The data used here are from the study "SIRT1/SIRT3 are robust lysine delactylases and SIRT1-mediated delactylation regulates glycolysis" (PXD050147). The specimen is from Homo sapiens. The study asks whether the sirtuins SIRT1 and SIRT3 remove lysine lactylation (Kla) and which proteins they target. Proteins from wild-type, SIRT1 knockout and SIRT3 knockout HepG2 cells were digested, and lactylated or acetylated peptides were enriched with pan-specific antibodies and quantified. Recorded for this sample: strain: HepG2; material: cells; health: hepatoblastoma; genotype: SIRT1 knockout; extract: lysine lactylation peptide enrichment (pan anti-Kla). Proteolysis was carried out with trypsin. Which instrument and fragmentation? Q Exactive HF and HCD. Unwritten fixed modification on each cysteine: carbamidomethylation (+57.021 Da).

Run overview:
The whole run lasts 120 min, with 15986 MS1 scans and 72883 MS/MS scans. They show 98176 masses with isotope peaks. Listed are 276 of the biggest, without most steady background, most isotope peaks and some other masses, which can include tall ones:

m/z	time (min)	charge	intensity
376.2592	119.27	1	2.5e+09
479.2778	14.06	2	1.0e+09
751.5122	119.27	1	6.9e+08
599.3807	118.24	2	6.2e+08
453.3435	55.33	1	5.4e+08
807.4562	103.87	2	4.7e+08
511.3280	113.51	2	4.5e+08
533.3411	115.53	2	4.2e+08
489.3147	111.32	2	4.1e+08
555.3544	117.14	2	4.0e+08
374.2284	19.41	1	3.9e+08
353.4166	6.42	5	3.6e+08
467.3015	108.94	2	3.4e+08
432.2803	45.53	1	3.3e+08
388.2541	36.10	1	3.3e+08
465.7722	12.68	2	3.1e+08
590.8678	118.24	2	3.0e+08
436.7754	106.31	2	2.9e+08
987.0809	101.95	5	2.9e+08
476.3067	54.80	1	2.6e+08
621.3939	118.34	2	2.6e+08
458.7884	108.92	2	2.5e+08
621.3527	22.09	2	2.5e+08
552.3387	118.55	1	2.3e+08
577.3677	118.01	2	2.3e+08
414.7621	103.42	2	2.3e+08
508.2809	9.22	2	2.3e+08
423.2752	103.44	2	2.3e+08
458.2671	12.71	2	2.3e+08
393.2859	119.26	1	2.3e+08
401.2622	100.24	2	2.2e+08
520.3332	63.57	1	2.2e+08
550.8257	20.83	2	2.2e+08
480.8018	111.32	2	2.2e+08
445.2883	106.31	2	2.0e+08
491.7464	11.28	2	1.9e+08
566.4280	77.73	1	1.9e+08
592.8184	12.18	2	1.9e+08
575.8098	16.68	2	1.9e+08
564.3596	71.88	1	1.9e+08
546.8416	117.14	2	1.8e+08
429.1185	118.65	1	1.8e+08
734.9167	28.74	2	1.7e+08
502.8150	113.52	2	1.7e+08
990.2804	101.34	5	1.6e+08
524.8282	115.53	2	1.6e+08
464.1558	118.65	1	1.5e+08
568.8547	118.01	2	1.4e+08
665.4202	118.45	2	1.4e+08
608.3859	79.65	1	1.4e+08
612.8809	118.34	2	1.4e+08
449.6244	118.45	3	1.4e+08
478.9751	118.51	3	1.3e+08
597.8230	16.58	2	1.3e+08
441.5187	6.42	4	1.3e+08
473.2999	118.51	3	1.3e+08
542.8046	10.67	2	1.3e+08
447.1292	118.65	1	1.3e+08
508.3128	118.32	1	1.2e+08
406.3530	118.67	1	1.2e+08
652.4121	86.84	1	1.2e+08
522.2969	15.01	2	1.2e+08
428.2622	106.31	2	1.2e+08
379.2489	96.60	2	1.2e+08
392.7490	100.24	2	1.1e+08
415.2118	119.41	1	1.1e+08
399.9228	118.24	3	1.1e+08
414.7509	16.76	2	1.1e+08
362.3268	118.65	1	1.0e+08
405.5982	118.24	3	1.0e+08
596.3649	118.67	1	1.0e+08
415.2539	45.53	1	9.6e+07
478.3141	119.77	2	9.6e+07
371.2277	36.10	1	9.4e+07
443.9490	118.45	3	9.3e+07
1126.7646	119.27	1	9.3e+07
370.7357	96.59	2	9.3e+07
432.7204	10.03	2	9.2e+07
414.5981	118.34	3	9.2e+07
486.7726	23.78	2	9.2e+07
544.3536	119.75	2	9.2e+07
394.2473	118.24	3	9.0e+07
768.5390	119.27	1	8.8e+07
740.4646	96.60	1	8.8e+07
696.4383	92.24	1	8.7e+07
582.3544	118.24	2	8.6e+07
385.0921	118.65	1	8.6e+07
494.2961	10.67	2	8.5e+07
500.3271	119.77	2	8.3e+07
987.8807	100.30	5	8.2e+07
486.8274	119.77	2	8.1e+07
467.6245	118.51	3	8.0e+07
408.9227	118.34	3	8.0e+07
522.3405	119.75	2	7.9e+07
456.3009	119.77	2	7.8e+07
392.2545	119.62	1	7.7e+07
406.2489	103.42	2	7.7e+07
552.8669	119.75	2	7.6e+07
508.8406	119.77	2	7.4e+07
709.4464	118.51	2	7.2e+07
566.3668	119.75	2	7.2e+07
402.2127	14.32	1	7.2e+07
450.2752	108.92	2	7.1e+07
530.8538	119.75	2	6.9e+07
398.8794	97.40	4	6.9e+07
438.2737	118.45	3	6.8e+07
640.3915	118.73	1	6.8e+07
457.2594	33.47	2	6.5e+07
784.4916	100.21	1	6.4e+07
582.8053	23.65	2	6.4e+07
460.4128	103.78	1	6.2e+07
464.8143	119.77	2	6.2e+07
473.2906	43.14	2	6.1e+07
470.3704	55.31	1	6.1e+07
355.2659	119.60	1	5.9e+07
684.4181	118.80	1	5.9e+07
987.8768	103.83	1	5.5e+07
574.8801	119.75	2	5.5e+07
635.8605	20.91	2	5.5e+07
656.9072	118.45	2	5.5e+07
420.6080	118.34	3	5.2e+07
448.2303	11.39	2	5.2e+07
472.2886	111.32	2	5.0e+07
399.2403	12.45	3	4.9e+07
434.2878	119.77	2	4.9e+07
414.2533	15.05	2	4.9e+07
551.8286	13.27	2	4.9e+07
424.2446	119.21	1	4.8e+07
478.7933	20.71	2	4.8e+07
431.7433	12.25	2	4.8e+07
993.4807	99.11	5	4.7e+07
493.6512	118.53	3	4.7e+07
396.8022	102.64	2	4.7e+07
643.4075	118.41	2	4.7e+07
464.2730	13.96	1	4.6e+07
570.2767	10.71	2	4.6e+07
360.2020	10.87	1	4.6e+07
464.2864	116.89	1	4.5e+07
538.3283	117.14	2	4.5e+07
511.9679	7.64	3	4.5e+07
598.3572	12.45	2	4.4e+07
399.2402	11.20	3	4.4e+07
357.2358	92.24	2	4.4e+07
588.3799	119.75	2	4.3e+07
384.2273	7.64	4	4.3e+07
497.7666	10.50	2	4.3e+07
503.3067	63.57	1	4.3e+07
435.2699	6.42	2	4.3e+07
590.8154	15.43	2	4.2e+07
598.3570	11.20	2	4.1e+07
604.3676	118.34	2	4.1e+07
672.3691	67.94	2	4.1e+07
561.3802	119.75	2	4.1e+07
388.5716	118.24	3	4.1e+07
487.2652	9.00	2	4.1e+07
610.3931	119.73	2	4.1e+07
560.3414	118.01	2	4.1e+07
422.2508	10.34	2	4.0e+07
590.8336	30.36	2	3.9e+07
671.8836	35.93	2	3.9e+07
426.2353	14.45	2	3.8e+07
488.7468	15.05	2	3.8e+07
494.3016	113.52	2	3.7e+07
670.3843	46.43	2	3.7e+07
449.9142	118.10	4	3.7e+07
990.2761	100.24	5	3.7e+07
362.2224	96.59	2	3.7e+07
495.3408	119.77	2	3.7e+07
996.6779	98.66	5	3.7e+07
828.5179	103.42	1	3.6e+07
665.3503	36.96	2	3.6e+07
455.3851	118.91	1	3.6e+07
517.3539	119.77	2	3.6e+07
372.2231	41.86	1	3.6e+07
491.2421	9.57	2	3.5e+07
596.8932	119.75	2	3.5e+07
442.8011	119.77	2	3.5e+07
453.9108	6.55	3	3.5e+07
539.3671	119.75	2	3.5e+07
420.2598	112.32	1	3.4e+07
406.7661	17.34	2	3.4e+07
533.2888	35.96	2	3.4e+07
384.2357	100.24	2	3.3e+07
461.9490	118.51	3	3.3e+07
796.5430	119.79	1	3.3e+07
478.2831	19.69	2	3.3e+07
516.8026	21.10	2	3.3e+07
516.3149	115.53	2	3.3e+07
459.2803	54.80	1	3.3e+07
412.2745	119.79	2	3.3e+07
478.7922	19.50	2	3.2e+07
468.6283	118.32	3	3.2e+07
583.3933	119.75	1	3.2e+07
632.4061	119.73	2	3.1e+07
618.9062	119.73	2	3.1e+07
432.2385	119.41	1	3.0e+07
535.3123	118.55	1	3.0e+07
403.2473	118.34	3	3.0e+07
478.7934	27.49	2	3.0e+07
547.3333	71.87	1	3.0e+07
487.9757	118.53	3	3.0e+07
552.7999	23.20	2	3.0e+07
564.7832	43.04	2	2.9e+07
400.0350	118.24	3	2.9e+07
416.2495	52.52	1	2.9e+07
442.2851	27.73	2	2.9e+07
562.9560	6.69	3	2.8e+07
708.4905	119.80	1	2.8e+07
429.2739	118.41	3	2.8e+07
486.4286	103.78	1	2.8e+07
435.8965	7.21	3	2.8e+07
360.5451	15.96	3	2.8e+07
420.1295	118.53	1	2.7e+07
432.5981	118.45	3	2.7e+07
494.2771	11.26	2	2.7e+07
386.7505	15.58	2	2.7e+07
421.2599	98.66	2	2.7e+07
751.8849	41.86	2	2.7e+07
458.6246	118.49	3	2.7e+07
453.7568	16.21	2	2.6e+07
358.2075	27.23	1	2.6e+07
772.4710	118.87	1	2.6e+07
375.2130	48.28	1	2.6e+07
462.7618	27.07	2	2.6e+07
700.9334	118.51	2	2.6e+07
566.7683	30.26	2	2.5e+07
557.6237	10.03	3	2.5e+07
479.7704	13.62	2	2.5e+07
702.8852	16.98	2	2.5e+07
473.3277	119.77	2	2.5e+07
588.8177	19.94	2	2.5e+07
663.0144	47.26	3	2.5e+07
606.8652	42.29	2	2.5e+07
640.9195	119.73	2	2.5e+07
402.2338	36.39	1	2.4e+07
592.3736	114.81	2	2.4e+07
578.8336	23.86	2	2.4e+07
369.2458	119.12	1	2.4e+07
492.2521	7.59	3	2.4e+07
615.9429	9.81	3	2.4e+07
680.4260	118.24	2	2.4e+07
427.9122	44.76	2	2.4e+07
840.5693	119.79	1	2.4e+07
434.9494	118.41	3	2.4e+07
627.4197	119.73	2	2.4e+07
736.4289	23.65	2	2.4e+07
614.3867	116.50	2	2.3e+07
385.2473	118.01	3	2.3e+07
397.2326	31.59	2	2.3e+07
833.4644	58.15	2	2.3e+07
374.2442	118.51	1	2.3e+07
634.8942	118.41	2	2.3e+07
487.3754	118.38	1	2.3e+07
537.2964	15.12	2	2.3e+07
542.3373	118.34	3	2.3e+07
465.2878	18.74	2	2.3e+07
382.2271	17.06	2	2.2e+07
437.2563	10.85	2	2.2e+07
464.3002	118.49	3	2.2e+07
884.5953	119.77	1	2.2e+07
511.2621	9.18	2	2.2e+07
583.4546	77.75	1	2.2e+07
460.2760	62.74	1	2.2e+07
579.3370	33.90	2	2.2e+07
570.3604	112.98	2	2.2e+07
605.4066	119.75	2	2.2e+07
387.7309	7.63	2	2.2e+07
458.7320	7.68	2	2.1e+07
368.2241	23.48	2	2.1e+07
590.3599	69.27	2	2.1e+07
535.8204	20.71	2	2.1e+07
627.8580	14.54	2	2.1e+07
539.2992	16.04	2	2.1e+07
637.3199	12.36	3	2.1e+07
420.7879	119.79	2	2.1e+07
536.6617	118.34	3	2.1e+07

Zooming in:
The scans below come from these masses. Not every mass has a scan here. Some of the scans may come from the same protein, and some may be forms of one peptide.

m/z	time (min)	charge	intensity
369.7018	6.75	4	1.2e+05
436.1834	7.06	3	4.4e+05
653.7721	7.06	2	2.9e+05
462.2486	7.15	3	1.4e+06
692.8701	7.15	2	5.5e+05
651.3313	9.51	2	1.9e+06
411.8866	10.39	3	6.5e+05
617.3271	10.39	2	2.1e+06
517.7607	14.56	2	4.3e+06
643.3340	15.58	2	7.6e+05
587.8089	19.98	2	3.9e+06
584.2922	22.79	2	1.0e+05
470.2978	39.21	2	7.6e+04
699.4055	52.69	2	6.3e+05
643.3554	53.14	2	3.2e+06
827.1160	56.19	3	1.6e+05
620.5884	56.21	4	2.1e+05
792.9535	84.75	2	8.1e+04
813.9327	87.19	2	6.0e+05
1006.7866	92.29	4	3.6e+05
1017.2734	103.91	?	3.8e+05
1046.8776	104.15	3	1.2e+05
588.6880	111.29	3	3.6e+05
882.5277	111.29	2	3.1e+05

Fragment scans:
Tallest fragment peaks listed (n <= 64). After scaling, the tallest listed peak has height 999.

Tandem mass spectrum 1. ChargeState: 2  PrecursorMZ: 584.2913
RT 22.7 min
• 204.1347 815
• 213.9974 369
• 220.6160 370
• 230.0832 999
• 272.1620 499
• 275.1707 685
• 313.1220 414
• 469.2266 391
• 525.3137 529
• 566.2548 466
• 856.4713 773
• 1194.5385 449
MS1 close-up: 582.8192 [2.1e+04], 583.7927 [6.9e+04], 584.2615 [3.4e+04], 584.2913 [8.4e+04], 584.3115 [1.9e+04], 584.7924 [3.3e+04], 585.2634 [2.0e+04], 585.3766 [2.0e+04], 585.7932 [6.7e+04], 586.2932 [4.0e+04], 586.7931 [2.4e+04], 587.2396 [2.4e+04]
Explained peaks: 204.1347 y2+ +GK; 275.1707 y3+ +A; 525.3137 y5+ +HL; 856.4713 y7+ +K(+72.02)M; 313.1220 b4-NH3++; 469.2266 K(+72.02)MH internal
What it could be:
* YM(+15.99)K(+72.02)MHLAGK with an M+1 precursor | moderate

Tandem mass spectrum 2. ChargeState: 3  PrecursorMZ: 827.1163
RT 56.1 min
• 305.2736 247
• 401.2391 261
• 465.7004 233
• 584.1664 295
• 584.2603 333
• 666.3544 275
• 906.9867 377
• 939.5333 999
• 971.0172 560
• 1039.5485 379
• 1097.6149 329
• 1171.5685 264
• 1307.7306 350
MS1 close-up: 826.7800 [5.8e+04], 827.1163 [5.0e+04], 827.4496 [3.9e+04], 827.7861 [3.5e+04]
Explained peaks: 939.5333 y10+; 1097.6149 y12+ +SA; 1307.7306 y14+ +PI; 906.9867 y19++; 971.0172 y21++ +GA; 1039.5485 y22++ +H; 401.2391 b3+ +TVK(+72.02); 666.3544 b6+ +HGA; 1171.5685 b11+
What it could be:
* TVK(+72.02)HGAPSPSHPISAPQAAAAAALR with an M+1 precursor | low

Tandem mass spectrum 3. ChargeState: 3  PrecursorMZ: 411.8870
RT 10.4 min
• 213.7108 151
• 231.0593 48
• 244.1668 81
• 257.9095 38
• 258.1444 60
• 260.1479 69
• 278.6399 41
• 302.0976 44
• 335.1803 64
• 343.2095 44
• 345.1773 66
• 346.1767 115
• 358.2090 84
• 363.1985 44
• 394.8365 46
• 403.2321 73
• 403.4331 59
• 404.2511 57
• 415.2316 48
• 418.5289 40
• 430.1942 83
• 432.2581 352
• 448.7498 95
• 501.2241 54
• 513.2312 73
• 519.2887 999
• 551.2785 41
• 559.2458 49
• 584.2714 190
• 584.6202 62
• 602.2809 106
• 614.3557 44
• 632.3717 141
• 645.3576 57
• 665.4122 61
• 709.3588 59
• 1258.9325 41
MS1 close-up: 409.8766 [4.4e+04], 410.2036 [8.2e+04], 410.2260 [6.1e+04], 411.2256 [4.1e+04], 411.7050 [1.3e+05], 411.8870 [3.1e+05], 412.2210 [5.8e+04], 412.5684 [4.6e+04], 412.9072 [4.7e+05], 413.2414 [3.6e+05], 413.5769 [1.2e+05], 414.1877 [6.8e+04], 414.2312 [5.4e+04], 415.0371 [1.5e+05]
Explained peaks: 432.2581 y3+ +GK(+72.02)R; 519.2887 y4+ +S; 260.1479 y4++; 632.3717 y5+ +L; 430.1942 b4+; 501.2241 b5+ +A; 602.2809 b6+ +T; 358.2090 y2-NH3+; 415.2316 y3-NH3+; 614.3557 y5-H2O+; 584.2714 b6-H2O+; 231.0593 DD internal; 258.1444 GK(+72.02) internal; 302.0976 DDA internal; 345.1773 SGK(+72.02) internal
What it could be:
* AKDDATLSGK(+72.02)R | moderate

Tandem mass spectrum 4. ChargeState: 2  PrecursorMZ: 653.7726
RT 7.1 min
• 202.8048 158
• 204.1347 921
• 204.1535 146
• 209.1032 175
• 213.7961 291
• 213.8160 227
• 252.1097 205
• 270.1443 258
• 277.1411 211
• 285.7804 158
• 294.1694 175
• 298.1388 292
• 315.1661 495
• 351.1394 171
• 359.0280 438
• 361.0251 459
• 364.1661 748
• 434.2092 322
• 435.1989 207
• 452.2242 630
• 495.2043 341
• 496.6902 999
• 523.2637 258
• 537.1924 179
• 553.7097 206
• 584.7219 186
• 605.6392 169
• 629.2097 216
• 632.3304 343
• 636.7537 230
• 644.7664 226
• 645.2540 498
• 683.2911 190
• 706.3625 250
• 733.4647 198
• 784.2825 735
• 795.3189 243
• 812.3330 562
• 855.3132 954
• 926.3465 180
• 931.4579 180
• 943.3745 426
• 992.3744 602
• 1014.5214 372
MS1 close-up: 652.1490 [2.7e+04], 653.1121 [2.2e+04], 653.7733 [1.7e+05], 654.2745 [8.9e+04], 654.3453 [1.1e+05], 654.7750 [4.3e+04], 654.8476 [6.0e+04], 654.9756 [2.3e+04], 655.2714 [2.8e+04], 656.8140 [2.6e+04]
Explained peaks: 204.1347 y2+ +GK; 364.1661 y3+ +C; 495.2043 y4+ +M; 784.2825 y6+ +CE; 855.3132 y7+ +A; 992.3744 y8+ +H; 496.6902 y8++; 553.7097 y9++ +N; 315.1661 b2+ +K(+72.02)N; 452.2242 b3+ +H; 523.2637 b4+ +A; 683.2911 b5+ +C; 812.3330 b6+ +E; 943.3745 b7+ +M; 298.1388 b2-NH3+; 434.2092 b3-H2O+; 435.1989 b3-NH3+; 926.3465 b7-NH3+; 644.7664 parent-H2O++; 645.2540 parent-NH3++; 209.1032 HA internal; 252.1097 NH internal
What it could be:
* K(+72.02)NHACEMCGK | high

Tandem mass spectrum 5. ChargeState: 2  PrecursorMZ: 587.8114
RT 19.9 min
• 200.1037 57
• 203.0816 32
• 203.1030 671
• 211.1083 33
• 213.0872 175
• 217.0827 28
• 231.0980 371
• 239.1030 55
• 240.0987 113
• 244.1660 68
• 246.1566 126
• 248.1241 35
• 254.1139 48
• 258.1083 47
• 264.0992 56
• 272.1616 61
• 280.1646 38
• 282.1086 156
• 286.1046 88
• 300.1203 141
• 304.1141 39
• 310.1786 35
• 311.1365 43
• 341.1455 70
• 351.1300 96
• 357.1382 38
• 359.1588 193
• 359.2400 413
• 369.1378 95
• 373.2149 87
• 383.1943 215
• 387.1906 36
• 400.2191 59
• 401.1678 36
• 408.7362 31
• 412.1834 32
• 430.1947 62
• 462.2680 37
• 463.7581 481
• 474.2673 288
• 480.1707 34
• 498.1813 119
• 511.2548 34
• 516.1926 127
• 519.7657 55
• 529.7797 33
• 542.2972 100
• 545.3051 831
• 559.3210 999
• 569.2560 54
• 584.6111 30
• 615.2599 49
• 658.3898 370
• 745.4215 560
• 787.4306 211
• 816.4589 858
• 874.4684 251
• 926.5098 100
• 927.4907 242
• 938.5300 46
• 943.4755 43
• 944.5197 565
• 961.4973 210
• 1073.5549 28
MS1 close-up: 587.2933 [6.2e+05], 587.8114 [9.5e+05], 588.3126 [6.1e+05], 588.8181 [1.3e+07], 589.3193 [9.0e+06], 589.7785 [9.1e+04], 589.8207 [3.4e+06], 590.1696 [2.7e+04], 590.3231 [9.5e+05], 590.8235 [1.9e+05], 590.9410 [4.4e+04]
Explained peaks: 246.1566 y2+ +AR; 359.2400 y3+ +L; 474.2673 y4+ +D; 545.3051 y5+ +A; 745.4215 y6+ +K(+72.02); 373.2149 y6++; 816.4589 y7+ +A; 408.7362 y7++; 944.5197 y8+ +Q; 1073.5549 y9+ +E; 231.0980 b2+ +TE; 359.1588 b3+ +Q; 430.1947 b4+ +A; 400.2191 y7-NH3++; 926.5098 y8-H2O+; 927.4907 y8-NH3+; 463.7581 y8-H2O++; 213.0872 b2-H2O+; 341.1455 b3-H2O+; 412.1834 b4-H2O+; 203.1030 a2+; 200.1037 QA internal; 240.0987 EQ-H2O internal; 244.1660 AK(+72.02)-CO internal; 258.1083 EQ internal; 272.1616 AK(+72.02) internal; 387.1906 K(+72.02)AD internal
What it could be:
* TEQAK(+72.02)ADLAR | moderate

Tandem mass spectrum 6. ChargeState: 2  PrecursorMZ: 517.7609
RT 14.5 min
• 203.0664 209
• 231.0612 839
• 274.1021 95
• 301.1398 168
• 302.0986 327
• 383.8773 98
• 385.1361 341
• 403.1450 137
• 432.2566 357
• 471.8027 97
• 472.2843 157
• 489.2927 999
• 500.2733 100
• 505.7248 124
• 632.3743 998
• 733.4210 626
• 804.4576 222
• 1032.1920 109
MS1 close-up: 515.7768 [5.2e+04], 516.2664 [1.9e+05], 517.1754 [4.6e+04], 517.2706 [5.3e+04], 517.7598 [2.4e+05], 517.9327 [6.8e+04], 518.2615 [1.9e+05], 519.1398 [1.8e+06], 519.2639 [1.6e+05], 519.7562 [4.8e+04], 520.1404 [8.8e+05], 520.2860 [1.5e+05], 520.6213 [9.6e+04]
Explained peaks: 432.2566 y3+ +GK(+72.02)R; 632.3743 y5+ +LS; 733.4210 y6+ +T; 804.4576 y7+ +A; 231.0612 b2+ +DD; 302.0986 b3+ +A; 403.1450 b4+ +T; 385.1361 b4-H2O+; 203.0664 a2+; 274.1021 a3+
What it could be:
* DDATLSGK(+72.02)R | moderate

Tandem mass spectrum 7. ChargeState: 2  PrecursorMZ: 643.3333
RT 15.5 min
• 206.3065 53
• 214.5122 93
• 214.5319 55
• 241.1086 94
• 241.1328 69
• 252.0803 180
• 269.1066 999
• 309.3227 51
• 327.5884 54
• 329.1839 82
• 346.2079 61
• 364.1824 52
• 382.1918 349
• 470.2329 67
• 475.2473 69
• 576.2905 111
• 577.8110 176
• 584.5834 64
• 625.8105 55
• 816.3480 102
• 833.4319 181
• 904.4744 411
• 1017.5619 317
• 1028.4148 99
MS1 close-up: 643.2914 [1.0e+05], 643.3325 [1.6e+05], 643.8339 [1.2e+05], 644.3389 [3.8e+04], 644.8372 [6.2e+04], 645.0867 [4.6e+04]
Explained peaks: 346.2079 y3+ +QAK; 475.2473 y4+ +E; 576.2905 y5+ +T; 833.4319 y7+ +GK(+72.02); 904.4744 y8+ +A; 1017.5619 y9+ +L; 577.8110 y10++ +H; 269.1066 b2+ +MH; 382.1918 b3+ +L; 329.1839 y3-NH3+; 364.1824 b3-H2O+; 241.1086 a2+
What it could be:
* MHLAGK(+72.02)TEQAK | moderate

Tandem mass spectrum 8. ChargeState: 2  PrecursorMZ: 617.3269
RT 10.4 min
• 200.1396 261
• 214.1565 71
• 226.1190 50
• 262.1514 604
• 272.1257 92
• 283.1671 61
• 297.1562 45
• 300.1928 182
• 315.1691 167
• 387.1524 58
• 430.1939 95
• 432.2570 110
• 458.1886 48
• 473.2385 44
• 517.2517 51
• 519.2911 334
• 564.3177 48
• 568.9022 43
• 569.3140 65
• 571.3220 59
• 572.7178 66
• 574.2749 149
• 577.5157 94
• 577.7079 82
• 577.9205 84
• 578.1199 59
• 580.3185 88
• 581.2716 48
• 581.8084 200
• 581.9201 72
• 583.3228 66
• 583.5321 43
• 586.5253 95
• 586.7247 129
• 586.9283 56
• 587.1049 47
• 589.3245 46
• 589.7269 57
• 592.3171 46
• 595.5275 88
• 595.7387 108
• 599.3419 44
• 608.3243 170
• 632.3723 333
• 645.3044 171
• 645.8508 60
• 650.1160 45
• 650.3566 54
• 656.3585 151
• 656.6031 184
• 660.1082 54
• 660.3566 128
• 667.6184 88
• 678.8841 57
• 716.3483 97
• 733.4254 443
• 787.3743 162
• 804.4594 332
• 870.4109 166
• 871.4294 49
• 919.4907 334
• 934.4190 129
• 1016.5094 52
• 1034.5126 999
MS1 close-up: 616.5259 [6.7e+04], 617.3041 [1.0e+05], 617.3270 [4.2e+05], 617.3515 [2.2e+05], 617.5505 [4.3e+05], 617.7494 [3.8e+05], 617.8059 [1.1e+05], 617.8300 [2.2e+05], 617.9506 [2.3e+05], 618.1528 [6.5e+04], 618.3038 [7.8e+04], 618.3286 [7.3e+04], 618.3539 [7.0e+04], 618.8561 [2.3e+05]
Explained peaks: 432.2570 y3+ +GK(+72.02)R; 519.2911 y4+ +S; 632.3723 y5+ +L; 733.4254 y6+ +T; 804.4594 y7+ +A; 919.4907 y8+ +D; 1034.5126 y9+ +D; 581.8084 y10++ +K; 200.1396 b2+ +AK; 315.1691 b3+ +D; 430.1939 b4+ +D; 1016.5094 y9-H2O+; 297.1562 b3-H2O+; 608.3243 parent-H2O++
What it could be:
* AKDDATLSGK(+72.02)R | moderate

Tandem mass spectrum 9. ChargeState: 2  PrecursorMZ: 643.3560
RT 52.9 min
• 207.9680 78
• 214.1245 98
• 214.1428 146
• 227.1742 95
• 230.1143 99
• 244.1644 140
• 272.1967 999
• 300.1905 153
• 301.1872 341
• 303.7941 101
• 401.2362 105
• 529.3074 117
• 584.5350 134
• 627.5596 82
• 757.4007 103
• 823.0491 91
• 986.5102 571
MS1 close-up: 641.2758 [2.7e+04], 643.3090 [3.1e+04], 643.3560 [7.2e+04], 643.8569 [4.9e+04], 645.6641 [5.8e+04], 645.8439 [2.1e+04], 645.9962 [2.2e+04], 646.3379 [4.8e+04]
Explained peaks: 244.1644 y2+ +PK; 301.1872 y3+ +G; 986.5102 y9+; 300.1905 b2+ +K(+72.02)V; 401.2362 b3+ +T; 757.4007 b6+ +QLD; 272.1967 a2+; 230.1143 TQ internal
What it could be:
* K(+72.02)VTQLDLDGPK | moderate

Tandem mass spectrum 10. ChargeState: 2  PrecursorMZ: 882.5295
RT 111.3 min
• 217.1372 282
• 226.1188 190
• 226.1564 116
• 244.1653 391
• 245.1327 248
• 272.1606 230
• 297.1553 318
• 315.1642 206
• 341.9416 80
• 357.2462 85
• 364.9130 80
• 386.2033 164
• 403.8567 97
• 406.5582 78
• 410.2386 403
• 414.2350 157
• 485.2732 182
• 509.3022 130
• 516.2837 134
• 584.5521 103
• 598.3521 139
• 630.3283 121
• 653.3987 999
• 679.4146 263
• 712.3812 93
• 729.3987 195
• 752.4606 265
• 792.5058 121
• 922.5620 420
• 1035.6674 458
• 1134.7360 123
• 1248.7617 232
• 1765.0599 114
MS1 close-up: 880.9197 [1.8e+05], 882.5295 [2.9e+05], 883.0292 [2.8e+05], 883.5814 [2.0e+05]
Explained peaks: 244.1653 y2+ +PK; 357.2462 y3+ +L; 653.3987 y6+ +PQA; 752.4606 y7+ +V; 922.5620 y9+ +GL; 1035.6674 y10+ +L; 1134.7360 y11+ +V; 1248.7617 y12+ +N; 245.1327 b2+ +MI; 516.2837 b4+ +AK(+72.02); 630.3283 b5+ +N; 729.3987 b6+ +V; 226.1564 y2-H2O+; 712.3812 b6-NH3+; 217.1372 a2+; 226.1188 PQ internal; 272.1606 AK(+72.02) internal; 297.1553 PQA internal; 315.1642 K(+72.02)N internal; 386.2033 AK(+72.02)N internal; 410.2386 PQAL internal; 414.2350 K(+72.02)NV internal; 485.2732 AK(+72.02)NV internal
What it could be:
* MIAK(+72.02)NVLGLVPQALPK | high

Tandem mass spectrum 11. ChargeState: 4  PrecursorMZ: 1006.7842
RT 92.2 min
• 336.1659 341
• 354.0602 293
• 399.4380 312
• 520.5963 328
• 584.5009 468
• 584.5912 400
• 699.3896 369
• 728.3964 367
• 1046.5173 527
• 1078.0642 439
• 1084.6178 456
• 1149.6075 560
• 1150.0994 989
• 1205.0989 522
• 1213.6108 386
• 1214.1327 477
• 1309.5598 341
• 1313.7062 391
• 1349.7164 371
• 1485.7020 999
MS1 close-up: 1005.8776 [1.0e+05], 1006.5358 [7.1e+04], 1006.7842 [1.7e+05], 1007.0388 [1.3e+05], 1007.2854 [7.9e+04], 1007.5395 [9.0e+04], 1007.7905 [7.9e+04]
Explained peaks: 1046.5173 y11+; 1485.7020 y16+; 1078.0642 y22++; 1150.0994 y24++ +GS; 1214.1327 y25++ +Q; 1349.7164 y27++ +AK(+72.02); 336.1659 b3+ +TPH; 1084.6178 b11+; 699.3896 b14++ +NQA; 1149.6075 b22++; 1205.0989 y25-H2O++; 728.3964 b7-H2O+
What it could be:
* TPHPVLTPVAANQAK(+72.02)QGSLIN(+0.98)SLKPSGPTPASGQLSSGDK | very low

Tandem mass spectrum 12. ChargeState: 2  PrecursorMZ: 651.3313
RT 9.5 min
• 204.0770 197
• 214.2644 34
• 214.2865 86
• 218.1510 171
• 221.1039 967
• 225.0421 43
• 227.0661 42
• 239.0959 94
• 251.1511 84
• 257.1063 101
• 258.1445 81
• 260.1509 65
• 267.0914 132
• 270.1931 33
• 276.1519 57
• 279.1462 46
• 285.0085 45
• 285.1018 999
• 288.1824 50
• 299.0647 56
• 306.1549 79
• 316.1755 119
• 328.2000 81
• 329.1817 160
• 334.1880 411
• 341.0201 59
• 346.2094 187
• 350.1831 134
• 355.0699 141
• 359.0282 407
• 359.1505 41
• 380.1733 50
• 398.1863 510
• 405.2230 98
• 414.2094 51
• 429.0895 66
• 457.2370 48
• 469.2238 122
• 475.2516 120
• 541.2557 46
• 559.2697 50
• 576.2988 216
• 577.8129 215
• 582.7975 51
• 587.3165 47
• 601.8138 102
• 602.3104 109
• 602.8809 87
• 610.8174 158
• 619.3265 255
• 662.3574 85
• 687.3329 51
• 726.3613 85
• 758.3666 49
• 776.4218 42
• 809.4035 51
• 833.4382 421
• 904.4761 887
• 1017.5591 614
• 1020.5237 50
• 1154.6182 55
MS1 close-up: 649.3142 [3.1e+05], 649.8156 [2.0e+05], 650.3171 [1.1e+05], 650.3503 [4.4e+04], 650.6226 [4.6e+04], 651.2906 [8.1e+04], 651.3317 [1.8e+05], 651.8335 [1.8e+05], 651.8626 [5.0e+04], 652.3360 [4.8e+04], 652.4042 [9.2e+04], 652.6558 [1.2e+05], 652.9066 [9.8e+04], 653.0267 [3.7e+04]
Explained peaks: 218.1510 y2+ +AK; 346.2094 y3+ +Q; 475.2516 y4+ +E; 576.2988 y5+ +T; 776.4218 y6+ +K(+72.02); 833.4382 y7+ +G; 904.4761 y8+ +A; 1017.5591 y9+ +L; 1154.6182 y10+ +H; 577.8129 y10++; 285.1018 b2+ +M(+15.99)H; 398.1863 b3+ +L; 469.2238 b4+ +A; 726.3613 b6+ +GK(+72.02); 414.2094 b7++ +T; 328.2000 y3-H2O+; 329.1817 y3-NH3+; 457.2370 y4-H2O+; 559.2697 y5-NH3+; 221.1039 b2-CH4SO+; 267.0914 b2-H2O+; 334.1880 b3-CH4SO+; 380.1733 b3-H2O+; 405.2230 b4-CH4SO+; 809.4035 b7-H2O+; 257.1063 a2+; 251.1511 HL internal; 258.1445 GK(+72.02) internal
What it could be:
* M(+15.99)HLAGK(+72.02)TEQAK | moderate

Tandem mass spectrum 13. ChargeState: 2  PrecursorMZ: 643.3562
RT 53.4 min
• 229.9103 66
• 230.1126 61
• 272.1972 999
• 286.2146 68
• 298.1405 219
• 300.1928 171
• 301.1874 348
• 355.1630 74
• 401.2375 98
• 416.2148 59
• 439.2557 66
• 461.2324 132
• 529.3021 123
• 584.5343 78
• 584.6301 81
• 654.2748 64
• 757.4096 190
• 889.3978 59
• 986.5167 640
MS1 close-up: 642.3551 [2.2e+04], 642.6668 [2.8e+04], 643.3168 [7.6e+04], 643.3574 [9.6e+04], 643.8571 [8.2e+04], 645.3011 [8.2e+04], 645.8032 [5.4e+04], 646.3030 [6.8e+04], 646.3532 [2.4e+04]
Explained peaks: 301.1874 y3+ +GPK; 416.2148 y4+ +D; 986.5167 y9+; 300.1928 b2+ +K(+72.02)V; 401.2375 b3+ +T; 529.3021 b4+ +Q; 757.4096 b6+ +LD; 272.1972 a2+; 230.1126 TQ internal
What it could be:
* K(+72.02)VTQLDLDGPK | moderate

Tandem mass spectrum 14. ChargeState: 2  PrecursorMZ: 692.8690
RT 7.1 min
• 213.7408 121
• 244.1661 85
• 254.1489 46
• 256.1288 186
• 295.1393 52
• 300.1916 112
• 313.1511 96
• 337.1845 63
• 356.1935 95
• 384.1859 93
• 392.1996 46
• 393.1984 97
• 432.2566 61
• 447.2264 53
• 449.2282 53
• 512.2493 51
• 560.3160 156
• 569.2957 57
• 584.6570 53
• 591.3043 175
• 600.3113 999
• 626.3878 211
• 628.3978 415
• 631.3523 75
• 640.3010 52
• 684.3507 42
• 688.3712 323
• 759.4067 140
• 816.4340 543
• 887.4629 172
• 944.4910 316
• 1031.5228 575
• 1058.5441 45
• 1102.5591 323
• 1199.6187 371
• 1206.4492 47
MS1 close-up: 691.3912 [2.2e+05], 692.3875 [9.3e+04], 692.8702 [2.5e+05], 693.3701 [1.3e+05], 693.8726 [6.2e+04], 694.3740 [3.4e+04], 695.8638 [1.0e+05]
Explained peaks: 432.2566 y3+ +GK(+72.02)R; 560.3160 y5+ +GA; 631.3523 y6+ +A; 688.3712 y7+ +G; 759.4067 y8+ +A; 816.4340 y9+ +G; 887.4629 y10+ +A; 944.4910 y11+ +G; 1031.5228 y12+ +S; 1102.5591 y13+ +A; 1199.6187 y14+ +P; 600.3113 y14++; 591.3043 y14-H2O++; 337.1845 b4-NH3+; 684.3507 parent-NH3++; 256.1288 PAS internal; 313.1511 PASG internal; 384.1859 PASGA internal
What it could be:
* GKPASGAGAGAGAGK(+72.02)R | moderate

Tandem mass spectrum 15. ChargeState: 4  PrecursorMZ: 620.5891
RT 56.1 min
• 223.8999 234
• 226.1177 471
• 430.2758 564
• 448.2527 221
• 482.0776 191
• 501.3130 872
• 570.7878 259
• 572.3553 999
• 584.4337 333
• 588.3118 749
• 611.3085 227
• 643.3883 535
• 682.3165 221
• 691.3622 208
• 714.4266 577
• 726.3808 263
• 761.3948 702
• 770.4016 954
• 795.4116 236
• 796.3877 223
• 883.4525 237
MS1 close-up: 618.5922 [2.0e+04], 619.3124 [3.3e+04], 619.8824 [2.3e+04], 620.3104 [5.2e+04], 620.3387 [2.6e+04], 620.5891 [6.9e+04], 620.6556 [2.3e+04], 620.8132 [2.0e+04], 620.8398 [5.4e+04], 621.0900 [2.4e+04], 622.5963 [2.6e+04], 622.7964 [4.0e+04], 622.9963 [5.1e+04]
Explained peaks: 430.2758 y4+; 501.3130 y5+ +A; 572.3553 y6+ +A; 643.3883 y7+ +A; 714.4266 y8+ +A; 691.3622 b13++; 770.4016 b15++ +SA; 726.3808 b14-NH3++; 761.3948 b15-H2O++; 226.1177 PQ internal
What it could be:
* TVK(+72.02)HGAPSPSHPISAPQAAAAAALR with an M+1 precursor | low

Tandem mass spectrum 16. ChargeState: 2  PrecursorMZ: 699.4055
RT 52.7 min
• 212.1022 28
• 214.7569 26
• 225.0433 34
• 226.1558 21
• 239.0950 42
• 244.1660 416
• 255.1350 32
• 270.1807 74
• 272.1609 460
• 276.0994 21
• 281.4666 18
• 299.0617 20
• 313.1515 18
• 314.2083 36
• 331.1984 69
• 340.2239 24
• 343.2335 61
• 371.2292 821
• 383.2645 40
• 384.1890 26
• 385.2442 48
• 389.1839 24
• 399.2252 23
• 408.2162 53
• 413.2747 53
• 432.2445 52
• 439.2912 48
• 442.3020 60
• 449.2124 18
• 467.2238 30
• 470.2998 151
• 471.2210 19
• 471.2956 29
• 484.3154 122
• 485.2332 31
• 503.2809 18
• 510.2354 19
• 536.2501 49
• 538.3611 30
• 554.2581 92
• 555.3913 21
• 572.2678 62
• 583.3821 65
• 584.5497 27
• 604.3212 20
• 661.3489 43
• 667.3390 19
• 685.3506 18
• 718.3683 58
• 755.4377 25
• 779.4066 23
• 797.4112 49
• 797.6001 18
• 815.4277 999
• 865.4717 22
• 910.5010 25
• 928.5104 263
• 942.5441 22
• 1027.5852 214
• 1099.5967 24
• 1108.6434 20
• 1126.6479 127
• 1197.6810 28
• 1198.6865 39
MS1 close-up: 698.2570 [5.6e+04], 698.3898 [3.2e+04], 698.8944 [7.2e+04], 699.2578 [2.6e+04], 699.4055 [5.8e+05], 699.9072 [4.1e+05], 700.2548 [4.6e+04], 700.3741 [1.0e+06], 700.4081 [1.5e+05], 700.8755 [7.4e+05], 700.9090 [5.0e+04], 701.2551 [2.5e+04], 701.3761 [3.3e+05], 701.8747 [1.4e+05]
Explained peaks: 244.1660 y2+ +PK; 331.1984 y3+ +S; 432.2445 y4+ +T; 503.2809 y5+ +A; 661.3489 y7+ +GT; 718.3683 y8+ +G; 815.4277 y9+ +P; 408.2162 y9++; 928.5104 y10+ +L; 1027.5852 y11+ +V; 1126.6479 y12+ +V; 1197.6810 y13+ +A; 272.1609 b2+ +K(+72.02)A; 371.2292 b3+ +V; 470.2998 b4+ +V; 583.3821 b5+ +L; 226.1558 y2-H2O+; 797.4112 y9-H2O+; 910.5010 y10-H2O+; 1108.6434 y12-H2O+; 255.1350 b2-NH3+; 343.2335 a3+; 442.3020 a4+; 212.1022 PGG internal; 270.1807 AVV internal; 313.1515 PGGT internal; 383.2645 AVVL internal; 384.1890 PGGTA internal; 485.2332 PGGTAT internal; 1198.6865 y13+ isotope
What it could be:
* K(+72.02)AVVLPGGTATSPK | high

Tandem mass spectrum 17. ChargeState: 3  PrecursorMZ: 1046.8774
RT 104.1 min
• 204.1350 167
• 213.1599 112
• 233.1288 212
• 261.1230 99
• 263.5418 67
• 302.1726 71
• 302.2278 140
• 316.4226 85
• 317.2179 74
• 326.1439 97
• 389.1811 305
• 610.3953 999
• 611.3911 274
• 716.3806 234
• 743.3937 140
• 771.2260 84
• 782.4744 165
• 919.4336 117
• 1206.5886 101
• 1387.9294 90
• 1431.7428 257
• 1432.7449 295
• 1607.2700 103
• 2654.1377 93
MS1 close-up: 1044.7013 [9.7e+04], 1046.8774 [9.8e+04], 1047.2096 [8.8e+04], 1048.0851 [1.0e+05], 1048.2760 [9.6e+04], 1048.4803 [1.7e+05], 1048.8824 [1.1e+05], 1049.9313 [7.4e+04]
Explained peaks: 204.1350 y2+ +GK; 317.2179 y3+ +L; 610.3953 y6+ +PPV; 782.4744 y8+ +TA; 1431.7428 y14+; 716.3806 y14++; 213.1599 VL internal; 302.1726 TK(+72.02) internal; 389.1811 PSGF internal; 1432.7449 y14+ isotope
What it could be:
* ASSTSLTSTQPTK(+72.02)TSGVPSGFNFTAPPVLGK with an M+1 precursor | low

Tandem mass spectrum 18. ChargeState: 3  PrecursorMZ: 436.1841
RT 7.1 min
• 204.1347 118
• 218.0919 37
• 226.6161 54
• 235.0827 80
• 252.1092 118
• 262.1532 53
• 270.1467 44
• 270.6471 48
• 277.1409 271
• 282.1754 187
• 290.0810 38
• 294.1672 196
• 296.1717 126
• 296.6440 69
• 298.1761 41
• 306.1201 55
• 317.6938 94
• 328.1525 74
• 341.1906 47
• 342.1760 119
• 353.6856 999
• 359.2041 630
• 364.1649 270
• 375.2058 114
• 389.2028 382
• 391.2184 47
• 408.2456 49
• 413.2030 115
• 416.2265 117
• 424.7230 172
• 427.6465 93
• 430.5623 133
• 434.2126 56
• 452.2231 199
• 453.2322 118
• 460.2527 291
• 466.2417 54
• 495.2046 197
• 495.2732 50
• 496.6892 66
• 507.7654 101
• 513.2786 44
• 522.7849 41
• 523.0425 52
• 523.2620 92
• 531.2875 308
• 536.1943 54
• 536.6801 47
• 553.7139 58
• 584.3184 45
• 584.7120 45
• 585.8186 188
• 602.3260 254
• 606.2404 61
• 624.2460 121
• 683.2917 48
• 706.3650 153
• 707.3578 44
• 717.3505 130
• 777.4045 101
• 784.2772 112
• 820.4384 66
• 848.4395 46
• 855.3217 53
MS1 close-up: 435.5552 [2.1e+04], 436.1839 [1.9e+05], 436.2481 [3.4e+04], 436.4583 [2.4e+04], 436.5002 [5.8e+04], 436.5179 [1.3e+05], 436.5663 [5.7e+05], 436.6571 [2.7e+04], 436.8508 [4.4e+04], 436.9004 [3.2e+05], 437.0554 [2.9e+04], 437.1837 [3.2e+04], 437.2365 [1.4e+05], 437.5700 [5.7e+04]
Same neutral mass as scan 4, in a different charge state and at about the same time. The peaks in common include scan 4's b5+, y2+, y3+, y4+, y6+, y7+, y8++ and y9++.
Explained peaks: 204.1347 y2+ +GK; 364.1649 y3+ +C; 495.2046 y4+ +M; 624.2460 y5+ +E; 784.2772 y6+ +C; 855.3217 y7+ +A; 496.6892 y8++ +H; 553.7139 y9++ +N; 452.2231 b3+ +K(+72.02)NH; 226.6161 b3++; 523.2620 b4+ +A; 683.2917 b5+ +C; 606.2404 y5-H2O+; 434.2126 b3-H2O+
What it could be:
* K(+72.02)NHACEMCGK | high

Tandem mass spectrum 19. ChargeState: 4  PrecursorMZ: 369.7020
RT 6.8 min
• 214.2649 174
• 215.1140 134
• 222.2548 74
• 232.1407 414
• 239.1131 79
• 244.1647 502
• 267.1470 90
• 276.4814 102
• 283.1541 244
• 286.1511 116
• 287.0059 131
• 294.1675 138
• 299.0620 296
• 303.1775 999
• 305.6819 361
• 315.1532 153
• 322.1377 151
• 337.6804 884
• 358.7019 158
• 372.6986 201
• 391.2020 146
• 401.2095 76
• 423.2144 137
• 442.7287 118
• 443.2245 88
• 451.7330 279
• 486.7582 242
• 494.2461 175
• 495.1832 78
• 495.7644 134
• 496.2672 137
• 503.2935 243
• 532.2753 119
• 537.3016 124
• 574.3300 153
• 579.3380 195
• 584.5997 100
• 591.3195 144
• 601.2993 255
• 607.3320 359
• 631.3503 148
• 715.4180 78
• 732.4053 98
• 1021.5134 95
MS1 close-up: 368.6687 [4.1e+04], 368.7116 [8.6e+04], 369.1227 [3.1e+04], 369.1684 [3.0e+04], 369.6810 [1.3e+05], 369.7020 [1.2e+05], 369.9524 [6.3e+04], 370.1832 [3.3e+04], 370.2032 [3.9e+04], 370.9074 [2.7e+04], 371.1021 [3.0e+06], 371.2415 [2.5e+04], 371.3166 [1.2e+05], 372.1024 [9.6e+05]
Explained peaks: 232.1407 y2+ +GR; 303.1775 y3+ +A; 503.2935 y4+ +K(+72.02); 574.3300 y5+ +A; 631.3503 y6+ +G; 732.4053 y7+ +T; 294.1675 b2+ +RH; 423.2144 b3+ +E; 494.2461 b4+ +A; 607.3320 b5+ +I; 372.6986 b6++ +H; 451.7330 b8++ +TG; 215.1140 y2-NH3+; 286.1511 y3-NH3+; 239.1131 b4-NH3++; 442.7287 b8-H2O++; 443.2245 b8-NH3++; 579.3380 a5+
What it could be:
* RHEAIHTGAK(+72.02)AGR | high

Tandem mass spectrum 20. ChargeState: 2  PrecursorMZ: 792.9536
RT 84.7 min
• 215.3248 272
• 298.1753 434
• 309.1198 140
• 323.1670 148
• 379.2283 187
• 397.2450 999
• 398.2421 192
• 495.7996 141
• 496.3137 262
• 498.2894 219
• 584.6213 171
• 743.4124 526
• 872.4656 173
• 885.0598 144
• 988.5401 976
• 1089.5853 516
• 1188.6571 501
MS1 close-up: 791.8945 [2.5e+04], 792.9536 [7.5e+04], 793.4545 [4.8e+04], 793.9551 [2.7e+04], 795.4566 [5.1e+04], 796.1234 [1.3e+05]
Explained peaks: 988.5401 y10+; 1089.5853 y11+ +T; 1188.6571 y12+ +V; 743.4124 y14++ +PK(+72.02); 397.2450 b3+ +VPK(+72.02); 496.3137 b4+ +V; 379.2283 b3-H2O+; 298.1753 PK(+72.02) internal; 498.2894 PK(+72.02)VT internal
What it could be:
* VPK(+72.02)VTPSSAISSIAR | low

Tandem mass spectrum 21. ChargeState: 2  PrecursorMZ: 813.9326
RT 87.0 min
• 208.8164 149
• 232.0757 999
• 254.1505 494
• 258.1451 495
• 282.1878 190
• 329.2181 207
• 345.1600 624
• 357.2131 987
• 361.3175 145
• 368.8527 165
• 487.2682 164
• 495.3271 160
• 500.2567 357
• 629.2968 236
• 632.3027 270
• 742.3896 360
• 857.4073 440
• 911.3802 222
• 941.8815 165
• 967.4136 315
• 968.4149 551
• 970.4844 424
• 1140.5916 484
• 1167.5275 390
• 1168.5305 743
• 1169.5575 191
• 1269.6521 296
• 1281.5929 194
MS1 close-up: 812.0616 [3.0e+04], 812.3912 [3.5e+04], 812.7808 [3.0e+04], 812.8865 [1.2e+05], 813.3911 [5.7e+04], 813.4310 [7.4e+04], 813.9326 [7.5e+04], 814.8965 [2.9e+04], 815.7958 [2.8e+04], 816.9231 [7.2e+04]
Explained peaks: 500.2567 y4+; 629.2968 y5+ +E; 742.3896 y6+ +I; 857.4073 y7+ +D; 970.4844 y8+ +I; 1140.5916 y10+ +GL; 1269.6521 y11+ +E; 258.1451 b2+ +K(+72.02)G; 357.2131 b3+ +V; 329.2181 a3+
What it could be:
* K(+72.02)GVEGLIDIENPNR with an M+1 precursor | high

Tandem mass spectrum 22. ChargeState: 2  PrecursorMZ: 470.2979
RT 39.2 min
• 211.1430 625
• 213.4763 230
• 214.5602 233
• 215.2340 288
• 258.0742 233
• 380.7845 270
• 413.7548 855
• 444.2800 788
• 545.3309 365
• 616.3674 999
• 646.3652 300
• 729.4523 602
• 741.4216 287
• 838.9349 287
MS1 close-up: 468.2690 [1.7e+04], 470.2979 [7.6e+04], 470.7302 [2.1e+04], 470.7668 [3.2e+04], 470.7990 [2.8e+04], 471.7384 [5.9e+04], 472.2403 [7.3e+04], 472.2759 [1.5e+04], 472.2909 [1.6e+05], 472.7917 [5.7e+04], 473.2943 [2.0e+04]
Explained peaks: 444.2800 y3+ +PK(+72.02)K; 545.3309 y4+ +T; 616.3674 y5+ +A; 729.4523 y6+ +L; 413.7548 y7++ +P; 211.1430 b2+ +LP
What it could be:
* LPLATPK(+72.02)K | moderate
* LPLATPKK(+72.02) | very low

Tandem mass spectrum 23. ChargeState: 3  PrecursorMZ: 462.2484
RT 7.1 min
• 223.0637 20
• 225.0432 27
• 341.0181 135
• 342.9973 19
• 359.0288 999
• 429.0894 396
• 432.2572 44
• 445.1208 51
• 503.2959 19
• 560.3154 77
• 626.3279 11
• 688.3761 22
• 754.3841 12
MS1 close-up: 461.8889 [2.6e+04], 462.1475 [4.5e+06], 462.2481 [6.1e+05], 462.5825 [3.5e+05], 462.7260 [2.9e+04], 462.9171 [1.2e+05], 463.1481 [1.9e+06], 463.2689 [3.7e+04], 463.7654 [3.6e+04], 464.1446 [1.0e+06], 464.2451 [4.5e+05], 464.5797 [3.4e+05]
Explained peaks: 432.2572 y3+ +GK(+72.02)R; 503.2959 y4+ +A; 560.3154 y5+ +G; 688.3761 y7+ +GA; 626.3279 b8+; 754.3841 b10+ +AG
What it could be:
* GKPASGAGAGAGAGK(+72.02)R | low

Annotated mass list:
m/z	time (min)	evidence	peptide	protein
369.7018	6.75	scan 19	RHEAIHTGAK(+72.02)AGR	MAZ
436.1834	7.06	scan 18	K(+72.02)NHACEMCGK	MAZ (or a close relative)
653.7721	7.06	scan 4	K(+72.02)NHACEMCGK	MAZ (or a close relative)
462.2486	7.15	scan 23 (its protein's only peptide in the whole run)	GKPASGAGAGAGAGK(+72.02)R (only a guess)	RRP9, if the peptide is right (rests on one peptide)
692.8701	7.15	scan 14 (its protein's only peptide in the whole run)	GKPASGAGAGAGAGK(+72.02)R (uncertain)	RRP9, if the peptide is right (rests on one peptide)
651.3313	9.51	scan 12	M(+15.99)HLAGK(+72.02)TEQAK (uncertain)	PDAP1, if the peptide is right
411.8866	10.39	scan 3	AKDDATLSGK(+72.02)R (uncertain)	PDAP1, if the peptide is right
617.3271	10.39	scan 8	AKDDATLSGK(+72.02)R (uncertain)	PDAP1, if the peptide is right
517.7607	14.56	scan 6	DDATLSGK(+72.02)R (uncertain)	PDAP1, if the peptide is right
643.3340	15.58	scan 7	MHLAGK(+72.02)TEQAK (uncertain)	PDAP1, if the peptide is right
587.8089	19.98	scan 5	TEQAK(+72.02)ADLAR (uncertain)	PDAP1, if the peptide is right
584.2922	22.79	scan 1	YM(+15.99)K(+72.02)MHLAGK with an M+1 precursor (uncertain)	PDAP1, if the peptide is right
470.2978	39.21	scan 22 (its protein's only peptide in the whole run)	LPLATPK(+72.02)K (uncertain)	UBN2, if the peptide is right (rests on one peptide)
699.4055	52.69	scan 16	K(+72.02)AVVLPGGTATSPK	ZNF687
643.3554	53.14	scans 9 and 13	K(+72.02)VTQLDLDGPK (uncertain)	PDAP1, if the peptide is right
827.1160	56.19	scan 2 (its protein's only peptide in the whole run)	TVK(+72.02)HGAPSPSHPISAPQAAAAAALR with an M+1 precursor (only a guess)	NUP214, if the peptide is right (rests on one peptide)
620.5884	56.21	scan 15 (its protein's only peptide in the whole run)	TVK(+72.02)HGAPSPSHPISAPQAAAAAALR with an M+1 precursor (only a guess)	NUP214, if the peptide is right (rests on one peptide)
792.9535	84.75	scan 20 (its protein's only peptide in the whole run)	VPK(+72.02)VTPSSAISSIAR (only a guess)	EPC2, if the peptide is right (rests on one peptide)
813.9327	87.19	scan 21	K(+72.02)GVEGLIDIENPNR with an M+1 precursor	PDAP1
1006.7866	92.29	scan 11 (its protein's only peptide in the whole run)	TPHPVLTPVAANQAK(+72.02)QGSLIN(+0.98)SLKPSGPTPASGQLSSGDK (only a guess)	NUP214, if the peptide is right (rests on one peptide)
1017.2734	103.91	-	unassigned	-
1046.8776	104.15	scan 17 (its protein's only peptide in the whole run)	ASSTSLTSTQPTK(+72.02)TSGVPSGFNFTAPPVLGK with an M+1 precursor (only a guess)	NUP214, if the peptide is right (rests on one peptide)
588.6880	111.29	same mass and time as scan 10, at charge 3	MIAK(+72.02)NVLGLVPQALPK	ZNF687
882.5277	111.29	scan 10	MIAK(+72.02)NVLGLVPQALPK	ZNF687

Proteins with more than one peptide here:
- Scans 4, 18 and 19: 2 peptides of Myc-associated zinc finger protein (MAZ, P56270). These scans cover residues 207-219 and 277-286 of its 477 residues. 1 of the peptides could also come from a close relative.
- Scans 10 and 16: 2 peptides of Zinc finger protein 687 (ZNF687, Q8N1G0). These scans cover residues 422-451 of its 1237 residues.